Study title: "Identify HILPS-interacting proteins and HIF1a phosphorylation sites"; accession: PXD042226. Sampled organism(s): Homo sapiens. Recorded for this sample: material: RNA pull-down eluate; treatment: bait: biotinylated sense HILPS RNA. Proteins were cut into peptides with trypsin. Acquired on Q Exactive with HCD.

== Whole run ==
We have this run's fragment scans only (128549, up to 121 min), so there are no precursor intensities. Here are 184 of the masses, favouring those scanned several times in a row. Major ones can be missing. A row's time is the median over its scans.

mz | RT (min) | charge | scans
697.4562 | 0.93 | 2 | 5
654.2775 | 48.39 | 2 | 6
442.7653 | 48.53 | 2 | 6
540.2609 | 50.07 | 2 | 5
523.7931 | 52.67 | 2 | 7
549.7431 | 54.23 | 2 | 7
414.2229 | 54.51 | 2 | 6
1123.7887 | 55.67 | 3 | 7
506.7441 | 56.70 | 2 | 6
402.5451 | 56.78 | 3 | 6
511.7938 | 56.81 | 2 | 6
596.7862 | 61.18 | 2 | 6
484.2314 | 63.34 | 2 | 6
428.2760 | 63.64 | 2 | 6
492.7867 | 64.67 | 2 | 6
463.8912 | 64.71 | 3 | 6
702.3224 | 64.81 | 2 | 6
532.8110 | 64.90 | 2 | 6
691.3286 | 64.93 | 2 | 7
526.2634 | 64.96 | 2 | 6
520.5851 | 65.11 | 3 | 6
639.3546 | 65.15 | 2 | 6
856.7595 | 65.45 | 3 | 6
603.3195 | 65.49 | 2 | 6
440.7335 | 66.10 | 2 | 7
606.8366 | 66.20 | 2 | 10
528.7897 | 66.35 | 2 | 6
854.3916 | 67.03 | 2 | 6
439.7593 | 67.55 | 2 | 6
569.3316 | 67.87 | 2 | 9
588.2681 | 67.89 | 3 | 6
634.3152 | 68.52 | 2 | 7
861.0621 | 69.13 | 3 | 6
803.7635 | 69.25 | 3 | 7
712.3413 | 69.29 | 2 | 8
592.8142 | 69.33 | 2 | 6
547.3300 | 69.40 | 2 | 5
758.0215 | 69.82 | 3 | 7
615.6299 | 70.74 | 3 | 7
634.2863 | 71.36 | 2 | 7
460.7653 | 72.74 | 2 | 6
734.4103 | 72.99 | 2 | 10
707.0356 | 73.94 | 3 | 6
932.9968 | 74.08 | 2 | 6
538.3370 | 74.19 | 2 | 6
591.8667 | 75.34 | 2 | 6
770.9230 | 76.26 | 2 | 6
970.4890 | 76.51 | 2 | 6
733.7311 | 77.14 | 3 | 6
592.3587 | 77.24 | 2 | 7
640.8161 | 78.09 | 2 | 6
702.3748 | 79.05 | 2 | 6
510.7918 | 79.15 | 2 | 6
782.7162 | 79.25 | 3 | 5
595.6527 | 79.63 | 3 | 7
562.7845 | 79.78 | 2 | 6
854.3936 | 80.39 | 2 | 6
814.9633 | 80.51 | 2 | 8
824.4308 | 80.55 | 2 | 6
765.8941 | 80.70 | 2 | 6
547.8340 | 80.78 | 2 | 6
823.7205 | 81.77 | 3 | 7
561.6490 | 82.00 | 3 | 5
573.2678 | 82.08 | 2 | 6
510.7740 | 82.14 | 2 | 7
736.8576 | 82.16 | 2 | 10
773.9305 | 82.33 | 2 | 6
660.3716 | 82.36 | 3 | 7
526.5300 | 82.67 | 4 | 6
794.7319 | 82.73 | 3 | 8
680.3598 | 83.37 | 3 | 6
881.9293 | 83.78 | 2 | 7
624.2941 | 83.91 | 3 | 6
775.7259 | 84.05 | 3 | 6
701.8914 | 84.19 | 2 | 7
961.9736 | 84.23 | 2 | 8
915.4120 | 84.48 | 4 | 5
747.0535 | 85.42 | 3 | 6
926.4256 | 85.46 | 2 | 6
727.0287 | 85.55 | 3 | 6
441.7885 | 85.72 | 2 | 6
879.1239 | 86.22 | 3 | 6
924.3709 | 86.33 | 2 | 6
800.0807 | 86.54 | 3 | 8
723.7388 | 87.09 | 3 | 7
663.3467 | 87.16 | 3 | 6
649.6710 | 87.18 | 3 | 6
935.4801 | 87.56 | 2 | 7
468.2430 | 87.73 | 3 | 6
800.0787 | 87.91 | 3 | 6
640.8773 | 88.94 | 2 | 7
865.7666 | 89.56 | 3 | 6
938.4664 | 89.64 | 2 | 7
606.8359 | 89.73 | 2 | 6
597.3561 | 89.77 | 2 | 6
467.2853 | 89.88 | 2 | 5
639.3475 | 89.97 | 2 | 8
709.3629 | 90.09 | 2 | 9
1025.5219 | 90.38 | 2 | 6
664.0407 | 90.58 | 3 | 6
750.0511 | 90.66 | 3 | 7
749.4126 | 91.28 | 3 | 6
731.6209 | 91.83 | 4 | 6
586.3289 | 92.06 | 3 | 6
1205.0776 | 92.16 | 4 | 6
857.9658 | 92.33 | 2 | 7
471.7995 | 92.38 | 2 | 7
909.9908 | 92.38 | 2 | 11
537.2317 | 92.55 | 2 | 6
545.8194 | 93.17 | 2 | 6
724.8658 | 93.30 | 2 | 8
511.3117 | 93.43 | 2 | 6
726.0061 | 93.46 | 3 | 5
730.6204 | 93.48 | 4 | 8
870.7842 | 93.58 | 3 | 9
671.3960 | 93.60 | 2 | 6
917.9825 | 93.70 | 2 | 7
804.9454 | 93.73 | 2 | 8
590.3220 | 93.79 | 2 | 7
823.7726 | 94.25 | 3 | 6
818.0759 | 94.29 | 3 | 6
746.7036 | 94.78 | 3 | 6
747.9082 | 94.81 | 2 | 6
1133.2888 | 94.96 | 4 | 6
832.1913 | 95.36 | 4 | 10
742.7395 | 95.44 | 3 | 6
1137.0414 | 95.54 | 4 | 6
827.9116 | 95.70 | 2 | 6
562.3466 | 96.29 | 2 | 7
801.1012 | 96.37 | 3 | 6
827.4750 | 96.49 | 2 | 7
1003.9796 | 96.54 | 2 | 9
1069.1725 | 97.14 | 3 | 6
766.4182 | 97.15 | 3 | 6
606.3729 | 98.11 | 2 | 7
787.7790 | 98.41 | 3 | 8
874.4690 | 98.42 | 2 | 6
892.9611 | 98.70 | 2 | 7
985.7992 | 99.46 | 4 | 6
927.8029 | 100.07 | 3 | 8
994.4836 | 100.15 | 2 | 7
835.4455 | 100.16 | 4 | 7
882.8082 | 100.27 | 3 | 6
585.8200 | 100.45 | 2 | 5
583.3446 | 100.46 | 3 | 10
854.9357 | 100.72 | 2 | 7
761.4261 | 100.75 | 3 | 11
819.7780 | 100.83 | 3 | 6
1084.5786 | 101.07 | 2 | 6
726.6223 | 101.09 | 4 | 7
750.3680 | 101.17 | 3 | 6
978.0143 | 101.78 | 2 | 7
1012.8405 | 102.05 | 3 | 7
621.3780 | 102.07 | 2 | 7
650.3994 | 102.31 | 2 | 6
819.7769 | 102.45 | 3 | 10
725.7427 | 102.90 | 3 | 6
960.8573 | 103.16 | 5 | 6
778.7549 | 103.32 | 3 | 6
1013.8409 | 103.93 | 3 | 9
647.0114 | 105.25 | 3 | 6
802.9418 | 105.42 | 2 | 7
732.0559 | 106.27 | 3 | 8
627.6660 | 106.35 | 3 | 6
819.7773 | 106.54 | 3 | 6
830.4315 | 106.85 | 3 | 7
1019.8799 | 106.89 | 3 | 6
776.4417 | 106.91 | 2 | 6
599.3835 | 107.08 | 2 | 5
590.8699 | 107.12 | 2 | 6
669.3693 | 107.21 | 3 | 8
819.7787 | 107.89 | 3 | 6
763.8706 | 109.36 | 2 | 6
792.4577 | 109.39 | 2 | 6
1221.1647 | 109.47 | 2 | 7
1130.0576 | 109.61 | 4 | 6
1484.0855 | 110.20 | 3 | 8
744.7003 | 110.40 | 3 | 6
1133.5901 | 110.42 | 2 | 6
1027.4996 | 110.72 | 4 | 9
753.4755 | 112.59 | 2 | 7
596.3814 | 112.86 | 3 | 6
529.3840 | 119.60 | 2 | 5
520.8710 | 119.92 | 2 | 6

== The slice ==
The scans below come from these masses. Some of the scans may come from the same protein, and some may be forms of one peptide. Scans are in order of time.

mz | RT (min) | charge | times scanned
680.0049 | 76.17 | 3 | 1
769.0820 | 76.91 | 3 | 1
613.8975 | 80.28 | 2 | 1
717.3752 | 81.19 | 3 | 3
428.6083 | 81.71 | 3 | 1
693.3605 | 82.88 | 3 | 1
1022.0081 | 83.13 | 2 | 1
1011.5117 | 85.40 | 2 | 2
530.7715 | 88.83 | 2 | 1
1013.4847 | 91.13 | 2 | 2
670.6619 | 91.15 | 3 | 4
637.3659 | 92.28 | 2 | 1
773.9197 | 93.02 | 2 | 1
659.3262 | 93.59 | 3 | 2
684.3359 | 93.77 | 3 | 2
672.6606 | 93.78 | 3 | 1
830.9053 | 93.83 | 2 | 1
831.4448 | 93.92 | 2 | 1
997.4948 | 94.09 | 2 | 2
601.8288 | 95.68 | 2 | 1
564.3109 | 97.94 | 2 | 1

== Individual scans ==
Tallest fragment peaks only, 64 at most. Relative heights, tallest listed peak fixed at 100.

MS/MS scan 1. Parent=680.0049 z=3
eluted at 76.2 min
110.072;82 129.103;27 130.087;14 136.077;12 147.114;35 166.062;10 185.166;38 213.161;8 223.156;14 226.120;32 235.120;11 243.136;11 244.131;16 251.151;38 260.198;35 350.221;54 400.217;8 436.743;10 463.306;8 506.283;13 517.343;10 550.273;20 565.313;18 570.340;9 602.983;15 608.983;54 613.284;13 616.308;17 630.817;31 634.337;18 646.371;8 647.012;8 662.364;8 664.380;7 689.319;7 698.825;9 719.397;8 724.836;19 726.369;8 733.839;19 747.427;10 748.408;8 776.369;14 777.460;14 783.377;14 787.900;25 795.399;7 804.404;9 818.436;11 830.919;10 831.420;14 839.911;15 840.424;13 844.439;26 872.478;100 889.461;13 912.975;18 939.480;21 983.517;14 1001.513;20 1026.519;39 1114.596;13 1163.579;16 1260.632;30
Plausible peptides:
1. IHNANPELTDGQ(+0.98)IQAM(+15.99)LR (0.50)
2. IHNANPELTDGQIQAM(+15.99)LR with an M+1 precursor (0.20)
The 1 Da shift has two readings: isotope or deamidation.
From: Acetyl-CoA carboxylase 1 (ACACA, Q13085), if the peptide is right
Assignments (top candidate): y4 506.283; y5 634.337; y6 747.427; b2 251.151; b5 550.273; b7 776.369; b8 889.461; y5-CH4SO 570.340; a2 223.156; immonium H 110.072

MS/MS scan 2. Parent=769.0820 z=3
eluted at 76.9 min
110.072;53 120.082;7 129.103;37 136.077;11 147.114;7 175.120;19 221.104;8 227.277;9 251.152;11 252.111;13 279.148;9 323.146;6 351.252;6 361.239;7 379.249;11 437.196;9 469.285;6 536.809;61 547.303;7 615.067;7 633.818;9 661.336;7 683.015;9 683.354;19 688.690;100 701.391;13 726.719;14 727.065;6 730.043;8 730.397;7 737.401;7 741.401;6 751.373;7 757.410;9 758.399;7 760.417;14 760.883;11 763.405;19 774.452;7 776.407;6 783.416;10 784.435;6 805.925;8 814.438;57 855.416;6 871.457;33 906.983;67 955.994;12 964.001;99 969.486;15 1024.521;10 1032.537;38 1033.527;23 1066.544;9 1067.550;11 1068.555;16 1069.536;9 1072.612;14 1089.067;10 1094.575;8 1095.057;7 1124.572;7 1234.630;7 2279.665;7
Plausible peptides:
1. KIHNANPELTDGQIQAMLRR (0.99)
From: Acetyl-CoA carboxylase 1 (ACACA, Q13085)
Assignments: y1 175.120; y6 774.452; y9 1072.612; y9²⁺ 536.809; y12²⁺ 701.391; y14²⁺ 814.438; y15²⁺ 871.457; y16²⁺ 906.983; y17²⁺ 964.001; y18²⁺ 1032.537; y18³⁺ 688.690; y19²⁺ 1089.067; b3 379.249; y14-NH3²⁺ 805.925; b3-H2O 361.239; b5-NH3 547.303; b7-H2O 757.410; b7-NH3 758.399; a3 351.252; precursor-NH3³⁺ 763.405; internal-IH 251.152; internal-HN 252.111; internal-HNA 323.146; internal-HNAN 437.196; immonium H 110.072

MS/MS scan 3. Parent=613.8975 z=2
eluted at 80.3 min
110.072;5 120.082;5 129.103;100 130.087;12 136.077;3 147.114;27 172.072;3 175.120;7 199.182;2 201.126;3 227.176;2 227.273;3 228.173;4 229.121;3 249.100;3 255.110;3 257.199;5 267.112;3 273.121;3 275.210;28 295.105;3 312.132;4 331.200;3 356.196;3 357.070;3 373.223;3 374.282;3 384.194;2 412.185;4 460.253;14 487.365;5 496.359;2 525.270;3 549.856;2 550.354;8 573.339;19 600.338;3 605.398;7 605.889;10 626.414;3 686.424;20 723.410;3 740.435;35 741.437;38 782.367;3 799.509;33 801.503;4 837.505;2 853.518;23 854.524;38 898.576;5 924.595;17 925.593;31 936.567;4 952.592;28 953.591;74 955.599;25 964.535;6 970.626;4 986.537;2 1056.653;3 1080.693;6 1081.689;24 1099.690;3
Plausible peptides:
1. RLLLEDLVKK (0.99)
From: Acetyl-CoA carboxylase 1 (ACACA, Q13085)
Assignments: y1 147.114; y2 275.210; y3 374.282; y4 487.365; b4 496.359; b6 740.435; b7 853.518; b8 952.592; b9 1080.693; y1-H2O 129.103; y1-NH3 130.087; y2-H2O 257.199; b6-NH3 723.410; a8 924.595
Likely also present: NGTGVLILSPTR, charge 2, m/z 614.36; its peaks: b2 172.072; y1 175.120; b3 273.121; y3 373.223; y4 460.253; y5 573.339; y6 686.424; y7 799.509; y8 898.576; y9 955.599; y10 1056.653

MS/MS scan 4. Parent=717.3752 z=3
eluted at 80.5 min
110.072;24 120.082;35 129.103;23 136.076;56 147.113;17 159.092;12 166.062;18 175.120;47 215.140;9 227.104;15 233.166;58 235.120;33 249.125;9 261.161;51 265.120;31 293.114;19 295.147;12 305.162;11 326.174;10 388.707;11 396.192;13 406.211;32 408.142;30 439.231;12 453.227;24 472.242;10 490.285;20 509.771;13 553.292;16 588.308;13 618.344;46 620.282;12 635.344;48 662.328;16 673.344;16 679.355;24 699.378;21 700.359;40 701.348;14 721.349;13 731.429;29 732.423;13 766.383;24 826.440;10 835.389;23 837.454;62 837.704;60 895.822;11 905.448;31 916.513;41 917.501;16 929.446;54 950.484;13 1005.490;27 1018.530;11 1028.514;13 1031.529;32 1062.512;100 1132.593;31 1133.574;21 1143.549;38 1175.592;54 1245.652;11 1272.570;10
Plausible peptides:
1. KIHN(+0.98)ANPELTDGQIQAMLR (0.60)
2. KIHNAN(+0.98)PELTDGQIQAMLR (0.35)
Localization is not certain.
From: Acetyl-CoA carboxylase 1 (ACACA, Q13085)
Assignments (top candidate): y1 175.120; y4 490.285; y5 618.344; y6 731.429; y8 916.513; y9 1031.529; y10 1132.593; y11 1245.652; b6 679.355; b7²⁺ 388.707; b8 905.448; b8²⁺ 453.227; b9 1018.530; b9²⁺ 509.771; b6-NH3 662.328; b13-H2O²⁺ 701.348; immonium H 110.072

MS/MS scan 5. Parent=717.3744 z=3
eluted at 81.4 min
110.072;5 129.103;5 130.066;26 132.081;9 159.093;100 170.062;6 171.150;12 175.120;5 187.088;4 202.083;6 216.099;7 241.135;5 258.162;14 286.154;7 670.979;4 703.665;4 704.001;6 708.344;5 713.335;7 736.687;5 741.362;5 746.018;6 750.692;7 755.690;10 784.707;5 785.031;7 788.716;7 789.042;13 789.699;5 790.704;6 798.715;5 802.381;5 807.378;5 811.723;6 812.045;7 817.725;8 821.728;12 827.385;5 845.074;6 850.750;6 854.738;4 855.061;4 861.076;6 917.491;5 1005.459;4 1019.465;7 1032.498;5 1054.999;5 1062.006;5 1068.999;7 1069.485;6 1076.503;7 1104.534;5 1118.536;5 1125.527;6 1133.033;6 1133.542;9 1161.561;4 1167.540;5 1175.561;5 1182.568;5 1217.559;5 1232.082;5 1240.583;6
Plausible peptides:
1. KIHNANPELTDGQIQ(+0.98)AMLR (0.30)
2. KIHNANPELTDGQ(+0.98)IQAMLR (0.25)
Localization is not certain.
From: Acetyl-CoA carboxylase 1 (ACACA, Q13085), if the peptide is right
Assignments (top candidate): y1 175.120; y8 917.491; y9 1032.498; y10 1133.542; immonium H 110.072

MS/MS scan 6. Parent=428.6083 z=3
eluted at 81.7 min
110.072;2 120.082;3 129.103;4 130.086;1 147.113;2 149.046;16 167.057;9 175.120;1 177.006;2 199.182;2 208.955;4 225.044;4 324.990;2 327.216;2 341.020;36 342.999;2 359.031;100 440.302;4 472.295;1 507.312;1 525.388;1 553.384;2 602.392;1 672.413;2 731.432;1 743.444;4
Plausible peptides:
1. (+57.02)-RLLLEDLVKK (0.35)
From: Acetyl-CoA carboxylase 1 (ACACA, Q13085), if the peptide is right
Assignments: y1 147.113; y5 602.392; y6 731.432; b2 327.216; b3 440.302; b4 553.384; y1-H2O 129.103; y1-NH3 130.086; a4 525.388

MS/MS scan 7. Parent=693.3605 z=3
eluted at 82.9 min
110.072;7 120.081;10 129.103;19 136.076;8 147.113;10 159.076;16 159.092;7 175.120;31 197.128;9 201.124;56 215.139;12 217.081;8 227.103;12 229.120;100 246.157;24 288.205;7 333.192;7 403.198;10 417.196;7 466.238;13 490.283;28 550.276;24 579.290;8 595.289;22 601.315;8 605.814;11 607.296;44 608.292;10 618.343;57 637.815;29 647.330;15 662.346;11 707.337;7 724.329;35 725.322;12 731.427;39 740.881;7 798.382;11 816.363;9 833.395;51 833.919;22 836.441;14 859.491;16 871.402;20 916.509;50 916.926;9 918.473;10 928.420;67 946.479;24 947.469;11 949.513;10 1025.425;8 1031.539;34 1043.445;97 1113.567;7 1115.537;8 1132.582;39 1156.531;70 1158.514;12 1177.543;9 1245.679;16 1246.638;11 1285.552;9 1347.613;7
Plausible peptides:
1. IHNANPE(+57.02)LTDGQIQAMLR (0.40)
2. (+57.02)-IHNANPELTDGQIQAMLR (0.25)
3. IH(+57.02)NANPELTDGQIQAMLR (0.20)
Localization is not certain.
From: Acetyl-CoA carboxylase 1 (ACACA, Q13085)
Assignments (top candidate): y1 175.120; y2 288.205; y4 490.283; y5 618.343; y6 731.427; y7 859.491; y8 916.509; y9 1031.539; y10 1132.582; y11 1245.679; b5 550.276; b6 647.330; b7 833.395; b8 946.479; y5-NH3 601.315; b7-NH3 816.363; immonium H 110.072

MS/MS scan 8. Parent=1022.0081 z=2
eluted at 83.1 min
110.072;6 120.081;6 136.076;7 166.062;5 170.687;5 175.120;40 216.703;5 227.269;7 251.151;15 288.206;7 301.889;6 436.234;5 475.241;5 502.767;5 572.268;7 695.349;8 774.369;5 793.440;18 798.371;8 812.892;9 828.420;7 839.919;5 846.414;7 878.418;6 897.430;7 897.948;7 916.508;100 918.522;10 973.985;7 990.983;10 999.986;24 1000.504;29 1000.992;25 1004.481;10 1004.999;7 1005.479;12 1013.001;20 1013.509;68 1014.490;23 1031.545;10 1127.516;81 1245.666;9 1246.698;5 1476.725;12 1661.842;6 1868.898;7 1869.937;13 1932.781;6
Plausible peptides:
1. IHNANPELTDGQIQAMLR with a sodium ion in place of a proton (+21.982 Da) (unlocalised) (0.90)
From: Acetyl-CoA carboxylase 1 (ACACA, Q13085)
Assignments: y1 175.120; y2 288.206; y8 916.508; y9 1031.545; y11 1245.666; y15²⁺ 839.919; b2 251.151; b4 436.234; b10 1127.516; b15²⁺ 812.892; b16²⁺ 878.418; b17 1868.898; y13-NH3 1476.725; precursor-H2O²⁺ 1013.001; precursor-NH3²⁺ 1013.509; immonium H 110.072

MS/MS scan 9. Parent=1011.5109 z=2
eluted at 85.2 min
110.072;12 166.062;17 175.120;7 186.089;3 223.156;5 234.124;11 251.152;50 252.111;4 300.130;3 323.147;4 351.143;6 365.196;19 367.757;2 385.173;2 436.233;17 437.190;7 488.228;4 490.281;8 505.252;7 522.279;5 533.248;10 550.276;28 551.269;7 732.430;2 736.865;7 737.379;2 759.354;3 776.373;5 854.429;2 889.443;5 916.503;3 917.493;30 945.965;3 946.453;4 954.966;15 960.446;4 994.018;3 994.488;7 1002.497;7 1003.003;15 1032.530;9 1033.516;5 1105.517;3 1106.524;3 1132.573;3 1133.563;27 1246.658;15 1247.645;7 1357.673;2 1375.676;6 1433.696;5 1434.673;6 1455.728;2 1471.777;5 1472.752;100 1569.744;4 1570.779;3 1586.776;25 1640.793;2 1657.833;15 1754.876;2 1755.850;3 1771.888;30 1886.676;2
Compared with scan 8, the neutral mass is about 20.99 Da lighter. The peaks in common include that scan's b2, b4 and y1.
Plausible peptides:
1. IHNANPELTDGQIQ(+0.98)AMLR (0.55)
2. IHNANPELTDGQ(+0.98)IQAMLR (0.40)
Localization is not certain.
From: Acetyl-CoA carboxylase 1 (ACACA, Q13085)
Assignments (top candidate): y1 175.120; y4 490.281; y8 917.493; y9 1032.530; y10 1133.563; y11 1246.658; y12 1375.676; y13 1472.752; y13²⁺ 736.865; y14 1586.776; y15 1657.833; y16 1771.888; y17²⁺ 954.966; b2 251.152; b3 365.196; b4 436.233; b5 550.276; b7 776.373; b8 889.443; b10 1105.517; y12-H2O 1357.673; y13-NH3 1455.728; y14-NH3 1569.744; y15-NH3 1640.793; y16-NH3 1754.876; y17-H2O²⁺ 945.965; y17-NH3²⁺ 946.453; b5-NH3 533.248; b7-NH3 759.354; a2 223.156; a5 522.279; precursor-H2O²⁺ 1002.497; precursor-NH3²⁺ 1003.003; internal-NA 186.089; internal-HN 252.111; internal-NAN 300.130; internal-HNA 323.147; internal-HNAN 437.190; immonium H 110.072; b10 M+1 1106.524

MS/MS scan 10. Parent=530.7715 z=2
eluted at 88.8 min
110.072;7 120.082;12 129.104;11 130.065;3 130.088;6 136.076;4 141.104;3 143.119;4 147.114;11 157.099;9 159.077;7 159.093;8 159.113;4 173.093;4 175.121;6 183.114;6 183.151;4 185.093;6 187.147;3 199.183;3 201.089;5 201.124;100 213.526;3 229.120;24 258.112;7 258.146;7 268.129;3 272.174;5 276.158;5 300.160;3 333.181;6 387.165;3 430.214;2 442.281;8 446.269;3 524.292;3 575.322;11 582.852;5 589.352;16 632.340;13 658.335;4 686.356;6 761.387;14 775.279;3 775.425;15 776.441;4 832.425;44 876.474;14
Plausible peptides:
1. DLAE(+57.02)WLEK (0.50)
2. DLAEWLE(+57.02)K (0.15)
Localization is not certain.
From: Acetyl-CoA carboxylase 1 (ACACA, Q13085), if the peptide is right
Assignments (top candidate): y1 147.114; y2 276.158; y4 575.322; y5 761.387; y6 832.425; b2 229.120; b3 300.160; y1-H2O 129.104; y1-NH3 130.088; y2-H2O 258.146; a2 201.124; internal-AE(+57.02) 258.112; immonium W 159.093

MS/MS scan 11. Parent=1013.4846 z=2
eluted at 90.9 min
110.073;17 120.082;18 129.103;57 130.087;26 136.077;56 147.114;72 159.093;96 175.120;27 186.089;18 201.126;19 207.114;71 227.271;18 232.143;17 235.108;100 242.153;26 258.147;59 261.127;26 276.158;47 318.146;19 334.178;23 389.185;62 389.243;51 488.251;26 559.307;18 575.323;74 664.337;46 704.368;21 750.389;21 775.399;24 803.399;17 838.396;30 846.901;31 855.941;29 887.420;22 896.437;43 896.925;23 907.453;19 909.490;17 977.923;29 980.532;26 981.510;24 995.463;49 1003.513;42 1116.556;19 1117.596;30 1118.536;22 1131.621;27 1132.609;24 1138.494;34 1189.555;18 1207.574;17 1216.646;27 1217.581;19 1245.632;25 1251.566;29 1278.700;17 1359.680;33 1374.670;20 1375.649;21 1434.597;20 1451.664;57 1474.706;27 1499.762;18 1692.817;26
Plausible peptides:
1. AYVW(+31.99)DNNKDLAEWLEK (0.90)
From: Acetyl-CoA carboxylase 1 (ACACA, Q13085)
Assignments: y1 147.114; y2 276.158; y3 389.243; y4 575.323; y5 704.368; y6 775.399; y8 1003.513; y9 1131.621; y10 1245.632; y11 1359.680; y12 1474.706; y13 1692.817; y13²⁺ 846.901; y14²⁺ 896.437; b2 235.108; b3 334.178; b9 1138.494; b10 1251.566; b12 1451.664; y1-H2O 129.103; y1-NH3 130.087; y2-H2O 258.147; y13-NH3²⁺ 838.396; y14-H2O²⁺ 887.420; b12-NH3 1434.597; a2 207.114; internal-VW(+31.99) 318.146; immonium Y 136.077; immonium W 159.093

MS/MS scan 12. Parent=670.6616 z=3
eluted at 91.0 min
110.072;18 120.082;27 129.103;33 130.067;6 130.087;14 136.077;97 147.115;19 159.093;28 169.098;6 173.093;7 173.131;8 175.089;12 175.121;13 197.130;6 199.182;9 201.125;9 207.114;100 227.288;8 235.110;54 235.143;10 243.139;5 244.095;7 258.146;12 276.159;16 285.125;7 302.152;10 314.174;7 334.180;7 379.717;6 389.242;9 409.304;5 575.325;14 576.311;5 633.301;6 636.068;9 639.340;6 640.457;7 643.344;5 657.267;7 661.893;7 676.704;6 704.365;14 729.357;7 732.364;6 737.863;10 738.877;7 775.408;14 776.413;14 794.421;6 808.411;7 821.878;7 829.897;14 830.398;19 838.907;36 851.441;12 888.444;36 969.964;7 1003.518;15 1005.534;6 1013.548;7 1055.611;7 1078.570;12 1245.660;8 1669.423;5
Against scan 11, this peptide measures about 15.99 Da lighter. Recurring here: scan 11's y1, y2, y3, y4, y5, y6, y8 and y10. Shifted by that mass, divided by the ion's charge: scan 11's y13²⁺ to 838.907, y14²⁺ to 888.444.
Plausible peptides:
1. AYVW(+15.99)DNNKDLAEWLEK (0.90)
From: Acetyl-CoA carboxylase 1 (ACACA, Q13085)
Assignments: y1 147.115; y2 276.159; y3 389.242; y4 575.325; y5 704.365; y6 775.408; y8 1003.518; y10 1245.660; y12²⁺ 737.863; y13²⁺ 838.907; y14²⁺ 888.444; y15²⁺ 969.964; b2 235.110; b3 334.180; y1-H2O 129.103; y1-NH3 130.087; y2-H2O 258.146; y2-NH3²⁺ 130.067; y12-NH3²⁺ 729.357; y13-H2O²⁺ 829.897; y13-NH3²⁺ 830.398; a2 207.114; internal-VW(+15.99) 302.152; internal-LAE 314.174; immonium Y 136.077; immonium W 159.093; y6 M+1 776.413

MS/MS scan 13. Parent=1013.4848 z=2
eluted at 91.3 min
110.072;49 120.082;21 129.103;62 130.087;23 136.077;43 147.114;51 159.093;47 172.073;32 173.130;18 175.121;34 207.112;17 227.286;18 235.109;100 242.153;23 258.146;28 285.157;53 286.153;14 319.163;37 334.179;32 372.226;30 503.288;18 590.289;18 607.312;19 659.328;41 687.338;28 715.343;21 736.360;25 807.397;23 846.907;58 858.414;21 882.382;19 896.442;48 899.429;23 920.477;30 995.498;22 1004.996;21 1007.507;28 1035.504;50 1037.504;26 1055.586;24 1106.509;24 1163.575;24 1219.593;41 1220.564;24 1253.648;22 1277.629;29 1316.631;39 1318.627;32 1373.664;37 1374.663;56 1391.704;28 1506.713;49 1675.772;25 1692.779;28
Same precursor as scan 11 and at about the same time. A modification may sit on another residue here, which would move the fragments between the two sites. The peaks in common include scan 11's b2, b3, y1, y13²⁺ and y14²⁺.
Plausible peptides:
1. AYVWDNNKDLAEW(+31.99)LEK (0.90)
From: Acetyl-CoA carboxylase 1 (ACACA, Q13085)
Assignments: y1 147.114; y4 607.312; y5 736.360; y6 807.397; y7 920.477; y8 1035.504; y9 1163.575; y10 1277.629; y11 1391.704; y12 1506.713; y13 1692.779; y13²⁺ 846.907; y14²⁺ 896.442; b2 235.109; b3 334.179; b9 1106.509; b10 1219.593; y1-H2O 129.103; y1-NH3 130.087; y2-H2O 258.146; y4-NH3 590.289; y11-H2O 1373.664; y11-NH3 1374.663; y11-H2O²⁺ 687.338; y13-NH3 1675.772; a2 207.112; immonium Y 136.077; immonium W 159.093

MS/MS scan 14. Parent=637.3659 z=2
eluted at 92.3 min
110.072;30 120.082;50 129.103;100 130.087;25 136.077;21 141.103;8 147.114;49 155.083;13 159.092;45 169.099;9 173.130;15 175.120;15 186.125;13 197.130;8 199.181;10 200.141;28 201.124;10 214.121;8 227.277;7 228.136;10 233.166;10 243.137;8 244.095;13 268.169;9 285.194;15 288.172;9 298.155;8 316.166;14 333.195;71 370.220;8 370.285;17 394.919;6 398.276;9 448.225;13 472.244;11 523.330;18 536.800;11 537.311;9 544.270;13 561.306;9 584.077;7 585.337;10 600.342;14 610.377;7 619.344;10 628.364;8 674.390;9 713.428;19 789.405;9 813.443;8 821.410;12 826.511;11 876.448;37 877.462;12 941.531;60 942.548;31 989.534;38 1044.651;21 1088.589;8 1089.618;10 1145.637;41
Plausible peptides:
1. KGVISDILDWK (0.99)
From: Acetyl-CoA carboxylase 1 (ACACA, Q13085)
Assignments: y1 147.114; y2 333.195; y3 448.225; y4 561.306; y5 674.390; y6 789.405; y7 876.448; y8 989.534; y9 1088.589; y10 1145.637; b2 186.125; b3 285.194; b4 398.276; b6 600.342; b7 713.428; b8 826.511; b9 941.531; y1-H2O 129.103; y1-NH3 130.087; y2-NH3 316.166; y4-NH3 544.270; b2-NH3 169.099; b3-NH3 268.169; a4 370.285; precursor-H2O²⁺ 628.364; internal-IS-CO 173.130; internal-IS 201.124; immonium W 159.092

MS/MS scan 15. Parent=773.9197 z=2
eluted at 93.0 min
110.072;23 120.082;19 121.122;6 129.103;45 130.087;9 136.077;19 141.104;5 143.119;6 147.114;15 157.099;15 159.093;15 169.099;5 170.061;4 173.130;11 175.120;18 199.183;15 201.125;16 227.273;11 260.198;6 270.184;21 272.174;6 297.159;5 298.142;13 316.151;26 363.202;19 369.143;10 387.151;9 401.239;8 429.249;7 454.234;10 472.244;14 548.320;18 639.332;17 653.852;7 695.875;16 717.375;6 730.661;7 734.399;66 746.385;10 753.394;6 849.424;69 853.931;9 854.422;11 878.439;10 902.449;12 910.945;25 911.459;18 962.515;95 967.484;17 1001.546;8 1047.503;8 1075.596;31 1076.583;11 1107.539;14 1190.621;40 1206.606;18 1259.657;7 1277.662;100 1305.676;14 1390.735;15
Plausible peptides:
1. GVISDILDWK(+57.02)TSR (0.90)
From: Acetyl-CoA carboxylase 1 (ACACA, Q13085)
Assignments: y1 175.120; y3 363.202; y4 548.320; y5 734.399; y6 849.424; y7 962.515; y8 1075.596; y9 1190.621; y10 1277.662; y10²⁺ 639.332; y11 1390.735; y11²⁺ 695.875; b2 157.099; b3 270.184; b5 472.244; y5-NH3 717.375; y10-H2O 1259.657; b5-H2O 454.234; a2 129.103; internal-IS-CO 173.130; internal-IS 201.125; internal-ISD-H2O 298.142; internal-ISD 316.151; immonium W 159.093

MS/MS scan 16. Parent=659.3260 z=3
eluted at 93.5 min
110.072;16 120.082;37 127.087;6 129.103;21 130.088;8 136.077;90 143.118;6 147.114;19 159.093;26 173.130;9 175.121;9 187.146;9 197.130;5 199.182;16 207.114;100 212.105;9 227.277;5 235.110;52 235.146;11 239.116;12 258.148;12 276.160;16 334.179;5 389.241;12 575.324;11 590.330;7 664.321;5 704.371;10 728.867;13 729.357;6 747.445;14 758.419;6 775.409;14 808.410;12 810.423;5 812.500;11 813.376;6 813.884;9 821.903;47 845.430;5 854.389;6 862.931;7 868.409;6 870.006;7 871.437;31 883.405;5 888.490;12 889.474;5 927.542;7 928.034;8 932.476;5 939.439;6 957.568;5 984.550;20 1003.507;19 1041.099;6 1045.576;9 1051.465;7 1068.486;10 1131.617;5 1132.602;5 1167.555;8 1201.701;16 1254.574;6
Against scan 12, the neutral mass is about 34.01 Da lighter. The peaks in common include scan 12's b3, y1, y2, y3, y4, y5, y6 and y8. Moved by the same mass, divided by the ion's charge: scan 12's y13²⁺ to 821.903, y14²⁺ to 871.437.
Plausible peptides:
1. AYVWD(-18.01)NNKDLAEWLEK (0.85)
From: Acetyl-CoA carboxylase 1 (ACACA, Q13085)
Assignments: y1 147.114; y2 276.160; y3 389.241; y4 575.324; y5 704.371; y6 775.409; y7 888.490; y8 1003.507; y9 1131.617; y12²⁺ 728.867; y13²⁺ 821.903; y14²⁺ 871.437; b2 235.110; b3 334.179; y1-H2O 129.103; y1-NH3 130.088; y2-H2O 258.148; y14-NH3²⁺ 862.931; a2 207.114; immonium Y 136.077; immonium W 159.093

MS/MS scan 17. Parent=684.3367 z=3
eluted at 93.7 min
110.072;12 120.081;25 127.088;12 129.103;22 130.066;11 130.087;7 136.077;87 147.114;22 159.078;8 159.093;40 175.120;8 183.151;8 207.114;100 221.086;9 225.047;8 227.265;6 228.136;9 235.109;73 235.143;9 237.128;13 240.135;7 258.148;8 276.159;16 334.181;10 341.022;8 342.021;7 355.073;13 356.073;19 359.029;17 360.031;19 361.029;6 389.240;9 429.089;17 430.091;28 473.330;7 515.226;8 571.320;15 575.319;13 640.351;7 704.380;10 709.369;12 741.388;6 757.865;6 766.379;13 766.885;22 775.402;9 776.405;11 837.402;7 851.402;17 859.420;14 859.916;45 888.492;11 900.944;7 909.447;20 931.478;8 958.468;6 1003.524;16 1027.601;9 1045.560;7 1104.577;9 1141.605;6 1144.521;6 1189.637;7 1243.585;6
Plausible peptides:
1. AYVWDNNK(+57.02)DLAEWLEK (0.40)
2. AYVWD(+57.02)NNKDLAEWLEK (0.30)
Localization is not certain.
From: Acetyl-CoA carboxylase 1 (ACACA, Q13085), if the peptide is right
Assignments (top candidate): y1 147.114; y2 276.159; y3 389.240; y4 575.319; y5 704.380; y6 775.402; y7 888.492; y8 1003.524; y12²⁺ 766.379; y13²⁺ 859.420; b2 235.109; b3 334.181; y1-H2O 129.103; y1-NH3 130.087; y2-H2O 258.148; y2-NH3²⁺ 130.066; y12-NH3²⁺ 757.865; a2 207.114; internal-VWDN 515.226; immonium Y 136.077; immonium W 159.093; y12²⁺ M+1 766.885

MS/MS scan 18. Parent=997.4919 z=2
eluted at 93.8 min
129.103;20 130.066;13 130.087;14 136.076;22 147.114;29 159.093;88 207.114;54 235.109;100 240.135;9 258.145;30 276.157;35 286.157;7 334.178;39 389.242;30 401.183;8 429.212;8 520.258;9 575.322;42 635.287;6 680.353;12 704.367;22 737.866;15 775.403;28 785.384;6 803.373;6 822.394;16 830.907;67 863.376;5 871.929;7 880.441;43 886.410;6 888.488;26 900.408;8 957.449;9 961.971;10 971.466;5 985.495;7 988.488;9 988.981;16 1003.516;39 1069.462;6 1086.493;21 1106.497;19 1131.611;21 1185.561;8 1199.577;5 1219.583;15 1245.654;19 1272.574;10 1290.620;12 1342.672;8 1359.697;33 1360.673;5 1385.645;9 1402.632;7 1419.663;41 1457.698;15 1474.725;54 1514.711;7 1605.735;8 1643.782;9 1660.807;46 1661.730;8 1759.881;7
Compared with scan 12, the neutral mass is about 15.99 Da lighter. The peaks in common include that scan's y2, y3, y4, y5, y6, y8, y10 and y12²⁺. Moved by the same mass, divided by the ion's charge: scan 12's y13²⁺ to 830.907, y14²⁺ to 880.441, y15²⁺ to 961.971.
Plausible peptides:
1. AYVWDNNKDLAEWLEK (0.99)
From: Acetyl-CoA carboxylase 1 (ACACA, Q13085)
Assignments: y1 147.114; y2 276.157; y3 389.242; y4 575.322; y5 704.367; y6 775.403; y7 888.488; y8 1003.516; y9 1131.611; y10 1245.654; y11 1359.697; y11²⁺ 680.353; y12 1474.725; y12²⁺ 737.866; y13 1660.807; y13²⁺ 830.907; y14 1759.881; y14²⁺ 880.441; y15²⁺ 961.971; b2 235.109; b3 334.178; b4 520.258; b5 635.287; b7 863.376; b9 1106.497; b10 1219.583; b11 1290.620; b12 1419.663; b13 1605.735; b13²⁺ 803.373; y1-H2O 129.103; y1-NH3 130.087; y2-H2O 258.145; y11-NH3 1342.672; y12-NH3 1457.698; y13-NH3 1643.782; y13-NH3²⁺ 822.394; y14-NH3²⁺ 871.929; b12-NH3 1402.632; a2 207.114; precursor-H2O²⁺ 988.488; precursor-NH3²⁺ 988.981; internal-VW 286.157; internal-VWD 401.183; immonium Y 136.076; immonium W 159.093

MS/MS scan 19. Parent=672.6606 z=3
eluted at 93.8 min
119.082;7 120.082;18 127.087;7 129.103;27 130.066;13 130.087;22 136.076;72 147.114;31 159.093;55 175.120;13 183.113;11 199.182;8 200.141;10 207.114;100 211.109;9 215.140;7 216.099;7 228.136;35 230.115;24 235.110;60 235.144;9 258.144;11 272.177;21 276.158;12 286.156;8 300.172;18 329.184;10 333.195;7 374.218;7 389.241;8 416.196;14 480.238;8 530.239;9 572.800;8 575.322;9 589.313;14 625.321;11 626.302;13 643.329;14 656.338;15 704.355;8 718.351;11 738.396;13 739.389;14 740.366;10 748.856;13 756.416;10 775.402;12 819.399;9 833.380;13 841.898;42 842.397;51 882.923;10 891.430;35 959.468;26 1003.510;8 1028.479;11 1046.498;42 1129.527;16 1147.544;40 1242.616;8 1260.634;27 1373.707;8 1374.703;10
Against scan 18, this peptide measures about 21.99 Da heavier. The peaks in common include that scan's b2, y1, y2, y3, y4 and y6. Moved by the same mass, divided by the ion's charge: that scan's y12²⁺ to 748.856, y13²⁺ to 841.898, y14²⁺ to 891.430.
Plausible peptides:
1. AYVWDNNKDLAEWLEK with a sodium ion in place of a proton (+21.982 Da); the site is not settled (0.90)
From: Acetyl-CoA carboxylase 1 (ACACA, Q13085)
Assignments: y1 147.114; y2 276.158; y3 389.241; y4 575.322; y6 775.402; y12²⁺ 748.856; y13²⁺ 841.898; y14²⁺ 891.430; b2 235.110; y1-H2O 129.103; y1-NH3 130.087; y2-H2O 258.144; y2-NH3²⁺ 130.066; y10-H2O²⁺ 625.321; y13-NH3²⁺ 833.380; y14-NH3²⁺ 882.923; a2 207.114; internal-WL-CO 272.177; internal-VW 286.156; internal-WL 300.172; immonium Y 136.076; immonium W 159.093; y13²⁺ M+1 842.397

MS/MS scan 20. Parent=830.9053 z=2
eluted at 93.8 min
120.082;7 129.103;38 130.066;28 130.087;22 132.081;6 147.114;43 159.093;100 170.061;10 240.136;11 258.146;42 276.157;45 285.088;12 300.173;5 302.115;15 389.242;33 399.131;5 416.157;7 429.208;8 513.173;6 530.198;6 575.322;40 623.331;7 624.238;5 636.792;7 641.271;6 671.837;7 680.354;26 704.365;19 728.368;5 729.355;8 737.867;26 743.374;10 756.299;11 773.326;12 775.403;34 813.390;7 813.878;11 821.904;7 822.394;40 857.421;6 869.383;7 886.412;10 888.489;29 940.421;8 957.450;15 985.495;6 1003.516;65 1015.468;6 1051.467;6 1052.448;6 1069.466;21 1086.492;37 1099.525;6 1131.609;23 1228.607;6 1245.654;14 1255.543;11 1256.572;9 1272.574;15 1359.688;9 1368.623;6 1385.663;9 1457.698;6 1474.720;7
Against scan 18, the neutral mass is about 333.17 Da lighter. The peaks in common include scan 18's y7, y8, y9, y10, y11, y11²⁺, y12 and y12²⁺. Shifted by that mass: that scan's b5 to 302.115 (b2 here), b7 to 530.198 (b4 here), b9 to 773.326 (b6 here), b10 to 886.412 (b7 here), b11 to 957.450 (b8 here).
Plausible peptides:
1. WDNNKDLAEWLEK (0.99)
From: Acetyl-CoA carboxylase 1 (ACACA, Q13085)
Assignments: y1 147.114; y2 276.157; y3 389.242; y4 575.322; y5 704.365; y6 775.403; y7 888.489; y8 1003.516; y9 1131.609; y10 1245.654; y10²⁺ 623.331; y11 1359.688; y11²⁺ 680.354; y12 1474.720; y12²⁺ 737.867; b2 302.115; b3 416.157; b4 530.198; b6 773.326; b7 886.412; b8 957.450; b9 1086.492; b10 1272.574; b10²⁺ 636.792; b11 1385.663; y1-H2O 129.103; y1-NH3 130.087; y2-H2O 258.146; y8-H2O 985.495; y11-NH3²⁺ 671.837; y12-NH3 1457.698; y12-NH3²⁺ 729.355; b3-NH3 399.131; b4-NH3 513.173; b5-NH3 641.271; b6-NH3 756.299; b7-NH3 869.383; b8-NH3 940.421; b9-NH3 1069.466; b10-NH3 1255.543; b11-NH3 1368.623; precursor-H2O²⁺ 821.904; precursor-NH3²⁺ 822.394; internal-WL 300.173; immonium W 159.093

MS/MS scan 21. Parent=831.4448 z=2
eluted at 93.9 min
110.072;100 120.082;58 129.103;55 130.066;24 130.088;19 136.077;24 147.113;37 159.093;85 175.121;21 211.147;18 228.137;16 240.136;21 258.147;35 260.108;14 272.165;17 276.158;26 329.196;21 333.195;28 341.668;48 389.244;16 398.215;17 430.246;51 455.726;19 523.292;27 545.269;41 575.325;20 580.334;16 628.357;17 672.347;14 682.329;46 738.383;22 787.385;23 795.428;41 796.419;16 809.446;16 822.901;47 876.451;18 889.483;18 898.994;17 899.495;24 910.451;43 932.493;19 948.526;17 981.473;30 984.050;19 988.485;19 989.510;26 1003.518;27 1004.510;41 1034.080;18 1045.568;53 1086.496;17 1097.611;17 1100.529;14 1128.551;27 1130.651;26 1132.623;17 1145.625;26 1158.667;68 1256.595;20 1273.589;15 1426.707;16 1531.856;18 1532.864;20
Compared with scan 14, the neutral mass is about 388.16 Da heavier. Recurring here: that scan's y1, y2, y7 and y10. Shifted by that mass: that scan's b6 to 988.485 (b9 here).
Plausible peptides:
1. MQEKGVISDILDWK (0.90)
From: Acetyl-CoA carboxylase 1 (ACACA, Q13085)
Assignments: y1 147.113; y2 333.195; y7 876.451; y10 1145.625; b2 260.108; b9 988.485; y1-H2O 129.103; y1-NH3 130.088; y11-H2O²⁺ 628.357; immonium W 159.093

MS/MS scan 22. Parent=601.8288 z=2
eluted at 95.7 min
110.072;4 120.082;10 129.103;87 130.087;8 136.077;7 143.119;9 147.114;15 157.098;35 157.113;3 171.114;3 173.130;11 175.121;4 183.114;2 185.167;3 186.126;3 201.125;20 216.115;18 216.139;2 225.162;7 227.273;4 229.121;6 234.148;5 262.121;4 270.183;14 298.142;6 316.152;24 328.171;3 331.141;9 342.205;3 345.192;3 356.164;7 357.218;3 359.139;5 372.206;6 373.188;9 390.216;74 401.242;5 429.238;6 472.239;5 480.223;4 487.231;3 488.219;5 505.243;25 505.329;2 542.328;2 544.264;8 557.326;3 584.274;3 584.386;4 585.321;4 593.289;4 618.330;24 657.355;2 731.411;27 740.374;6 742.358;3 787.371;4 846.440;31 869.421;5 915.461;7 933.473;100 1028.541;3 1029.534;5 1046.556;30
Plausible peptides: unidentified

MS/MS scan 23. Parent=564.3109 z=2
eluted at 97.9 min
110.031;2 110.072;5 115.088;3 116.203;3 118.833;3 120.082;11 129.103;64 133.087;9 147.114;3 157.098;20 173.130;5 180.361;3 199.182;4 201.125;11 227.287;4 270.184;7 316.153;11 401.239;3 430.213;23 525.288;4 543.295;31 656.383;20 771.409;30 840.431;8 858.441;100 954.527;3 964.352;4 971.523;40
Compared with scan 15, this peptide measures about 419.22 Da lighter. Shared peaks include that scan's b2 and b3. Moved by the same mass: scan 15's y6 to 430.213 (y3 here), y7 to 543.295 (y4 here), y8 to 656.383 (y5 here), y9 to 771.409 (y6 here), y10 to 858.441 (y7 here).
Plausible peptides:
1. GVISDILD(-18.01)WK (0.90)
From: Acetyl-CoA carboxylase 1 (ACACA, Q13085)
Assignments: y1 147.114; y3 430.213; y4 543.295; y5 656.383; y6 771.409; y7 858.441; y8 971.523; b2 157.098; b3 270.184; y4-H2O 525.288; y7-H2O 840.431; a2 129.103; internal-IS-CO 173.130; internal-IS 201.125; internal-ISD 316.153

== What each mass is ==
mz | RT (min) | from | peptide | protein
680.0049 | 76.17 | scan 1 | IHNANPELTDGQ(+0.98)IQAM(+15.99)LR (only a guess) | ACACA, if the peptide is right
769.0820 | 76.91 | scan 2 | KIHNANPELTDGQIQAMLRR | ACACA
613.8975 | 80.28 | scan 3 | RLLLEDLVKK | ACACA
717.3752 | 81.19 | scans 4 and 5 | KIHN(+0.98)ANPELTDGQIQAMLR (site uncertain) | ACACA
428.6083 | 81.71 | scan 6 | (+57.02)-RLLLEDLVKK (only a guess) | ACACA, if the peptide is right
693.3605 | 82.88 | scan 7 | IHNANPE(+57.02)LTDGQIQAMLR (site uncertain) | ACACA
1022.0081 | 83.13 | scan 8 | IHNANPELTDGQIQAMLR, carrying a sodium ion in place of a proton (+21.982 Da) at an undetermined site | ACACA
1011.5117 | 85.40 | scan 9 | IHNANPELTDGQIQ(+0.98)AMLR (site uncertain) | ACACA
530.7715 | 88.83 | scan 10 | DLAE(+57.02)WLEK (uncertain) | ACACA, if the peptide is right
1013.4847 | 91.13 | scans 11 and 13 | AYVW(+31.99)DNNKDLAEWLEK | ACACA
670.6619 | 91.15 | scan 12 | AYVW(+15.99)DNNKDLAEWLEK | ACACA
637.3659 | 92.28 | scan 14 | KGVISDILDWK | ACACA
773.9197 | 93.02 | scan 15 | GVISDILDWK(+57.02)TSR | ACACA
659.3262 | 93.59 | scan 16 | AYVWD(-18.01)NNKDLAEWLEK | ACACA
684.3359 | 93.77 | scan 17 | AYVWDNNK(+57.02)DLAEWLEK (only a guess) | ACACA, if the peptide is right
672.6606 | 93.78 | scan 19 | AYVWDNNKDLAEWLEK with a sodium ion in place of a proton (+21.982 Da); the site is not settled | ACACA
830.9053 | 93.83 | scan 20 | WDNNKDLAEWLEK | ACACA
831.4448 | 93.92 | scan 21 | MQEKGVISDILDWK | ACACA
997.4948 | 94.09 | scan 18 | AYVWDNNKDLAEWLEK | ACACA
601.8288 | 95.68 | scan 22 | unlabelled | -
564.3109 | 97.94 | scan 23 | GVISDILD(-18.01)WK | ACACA

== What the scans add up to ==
- Scans 2, 3, 4, 7, 8, 9, 11, 12, 13, 14, 15, 16, 18, 19, 20, 21 and 23: 10 peptides of Acetyl-CoA carboxylase 1 (ACACA, Q13085). These scans cover residues 2196-2212, 2221-2250 and 2261-2276 of its 2346 residues. Scans 1, 5, 6, 10 and 17 may belong here too.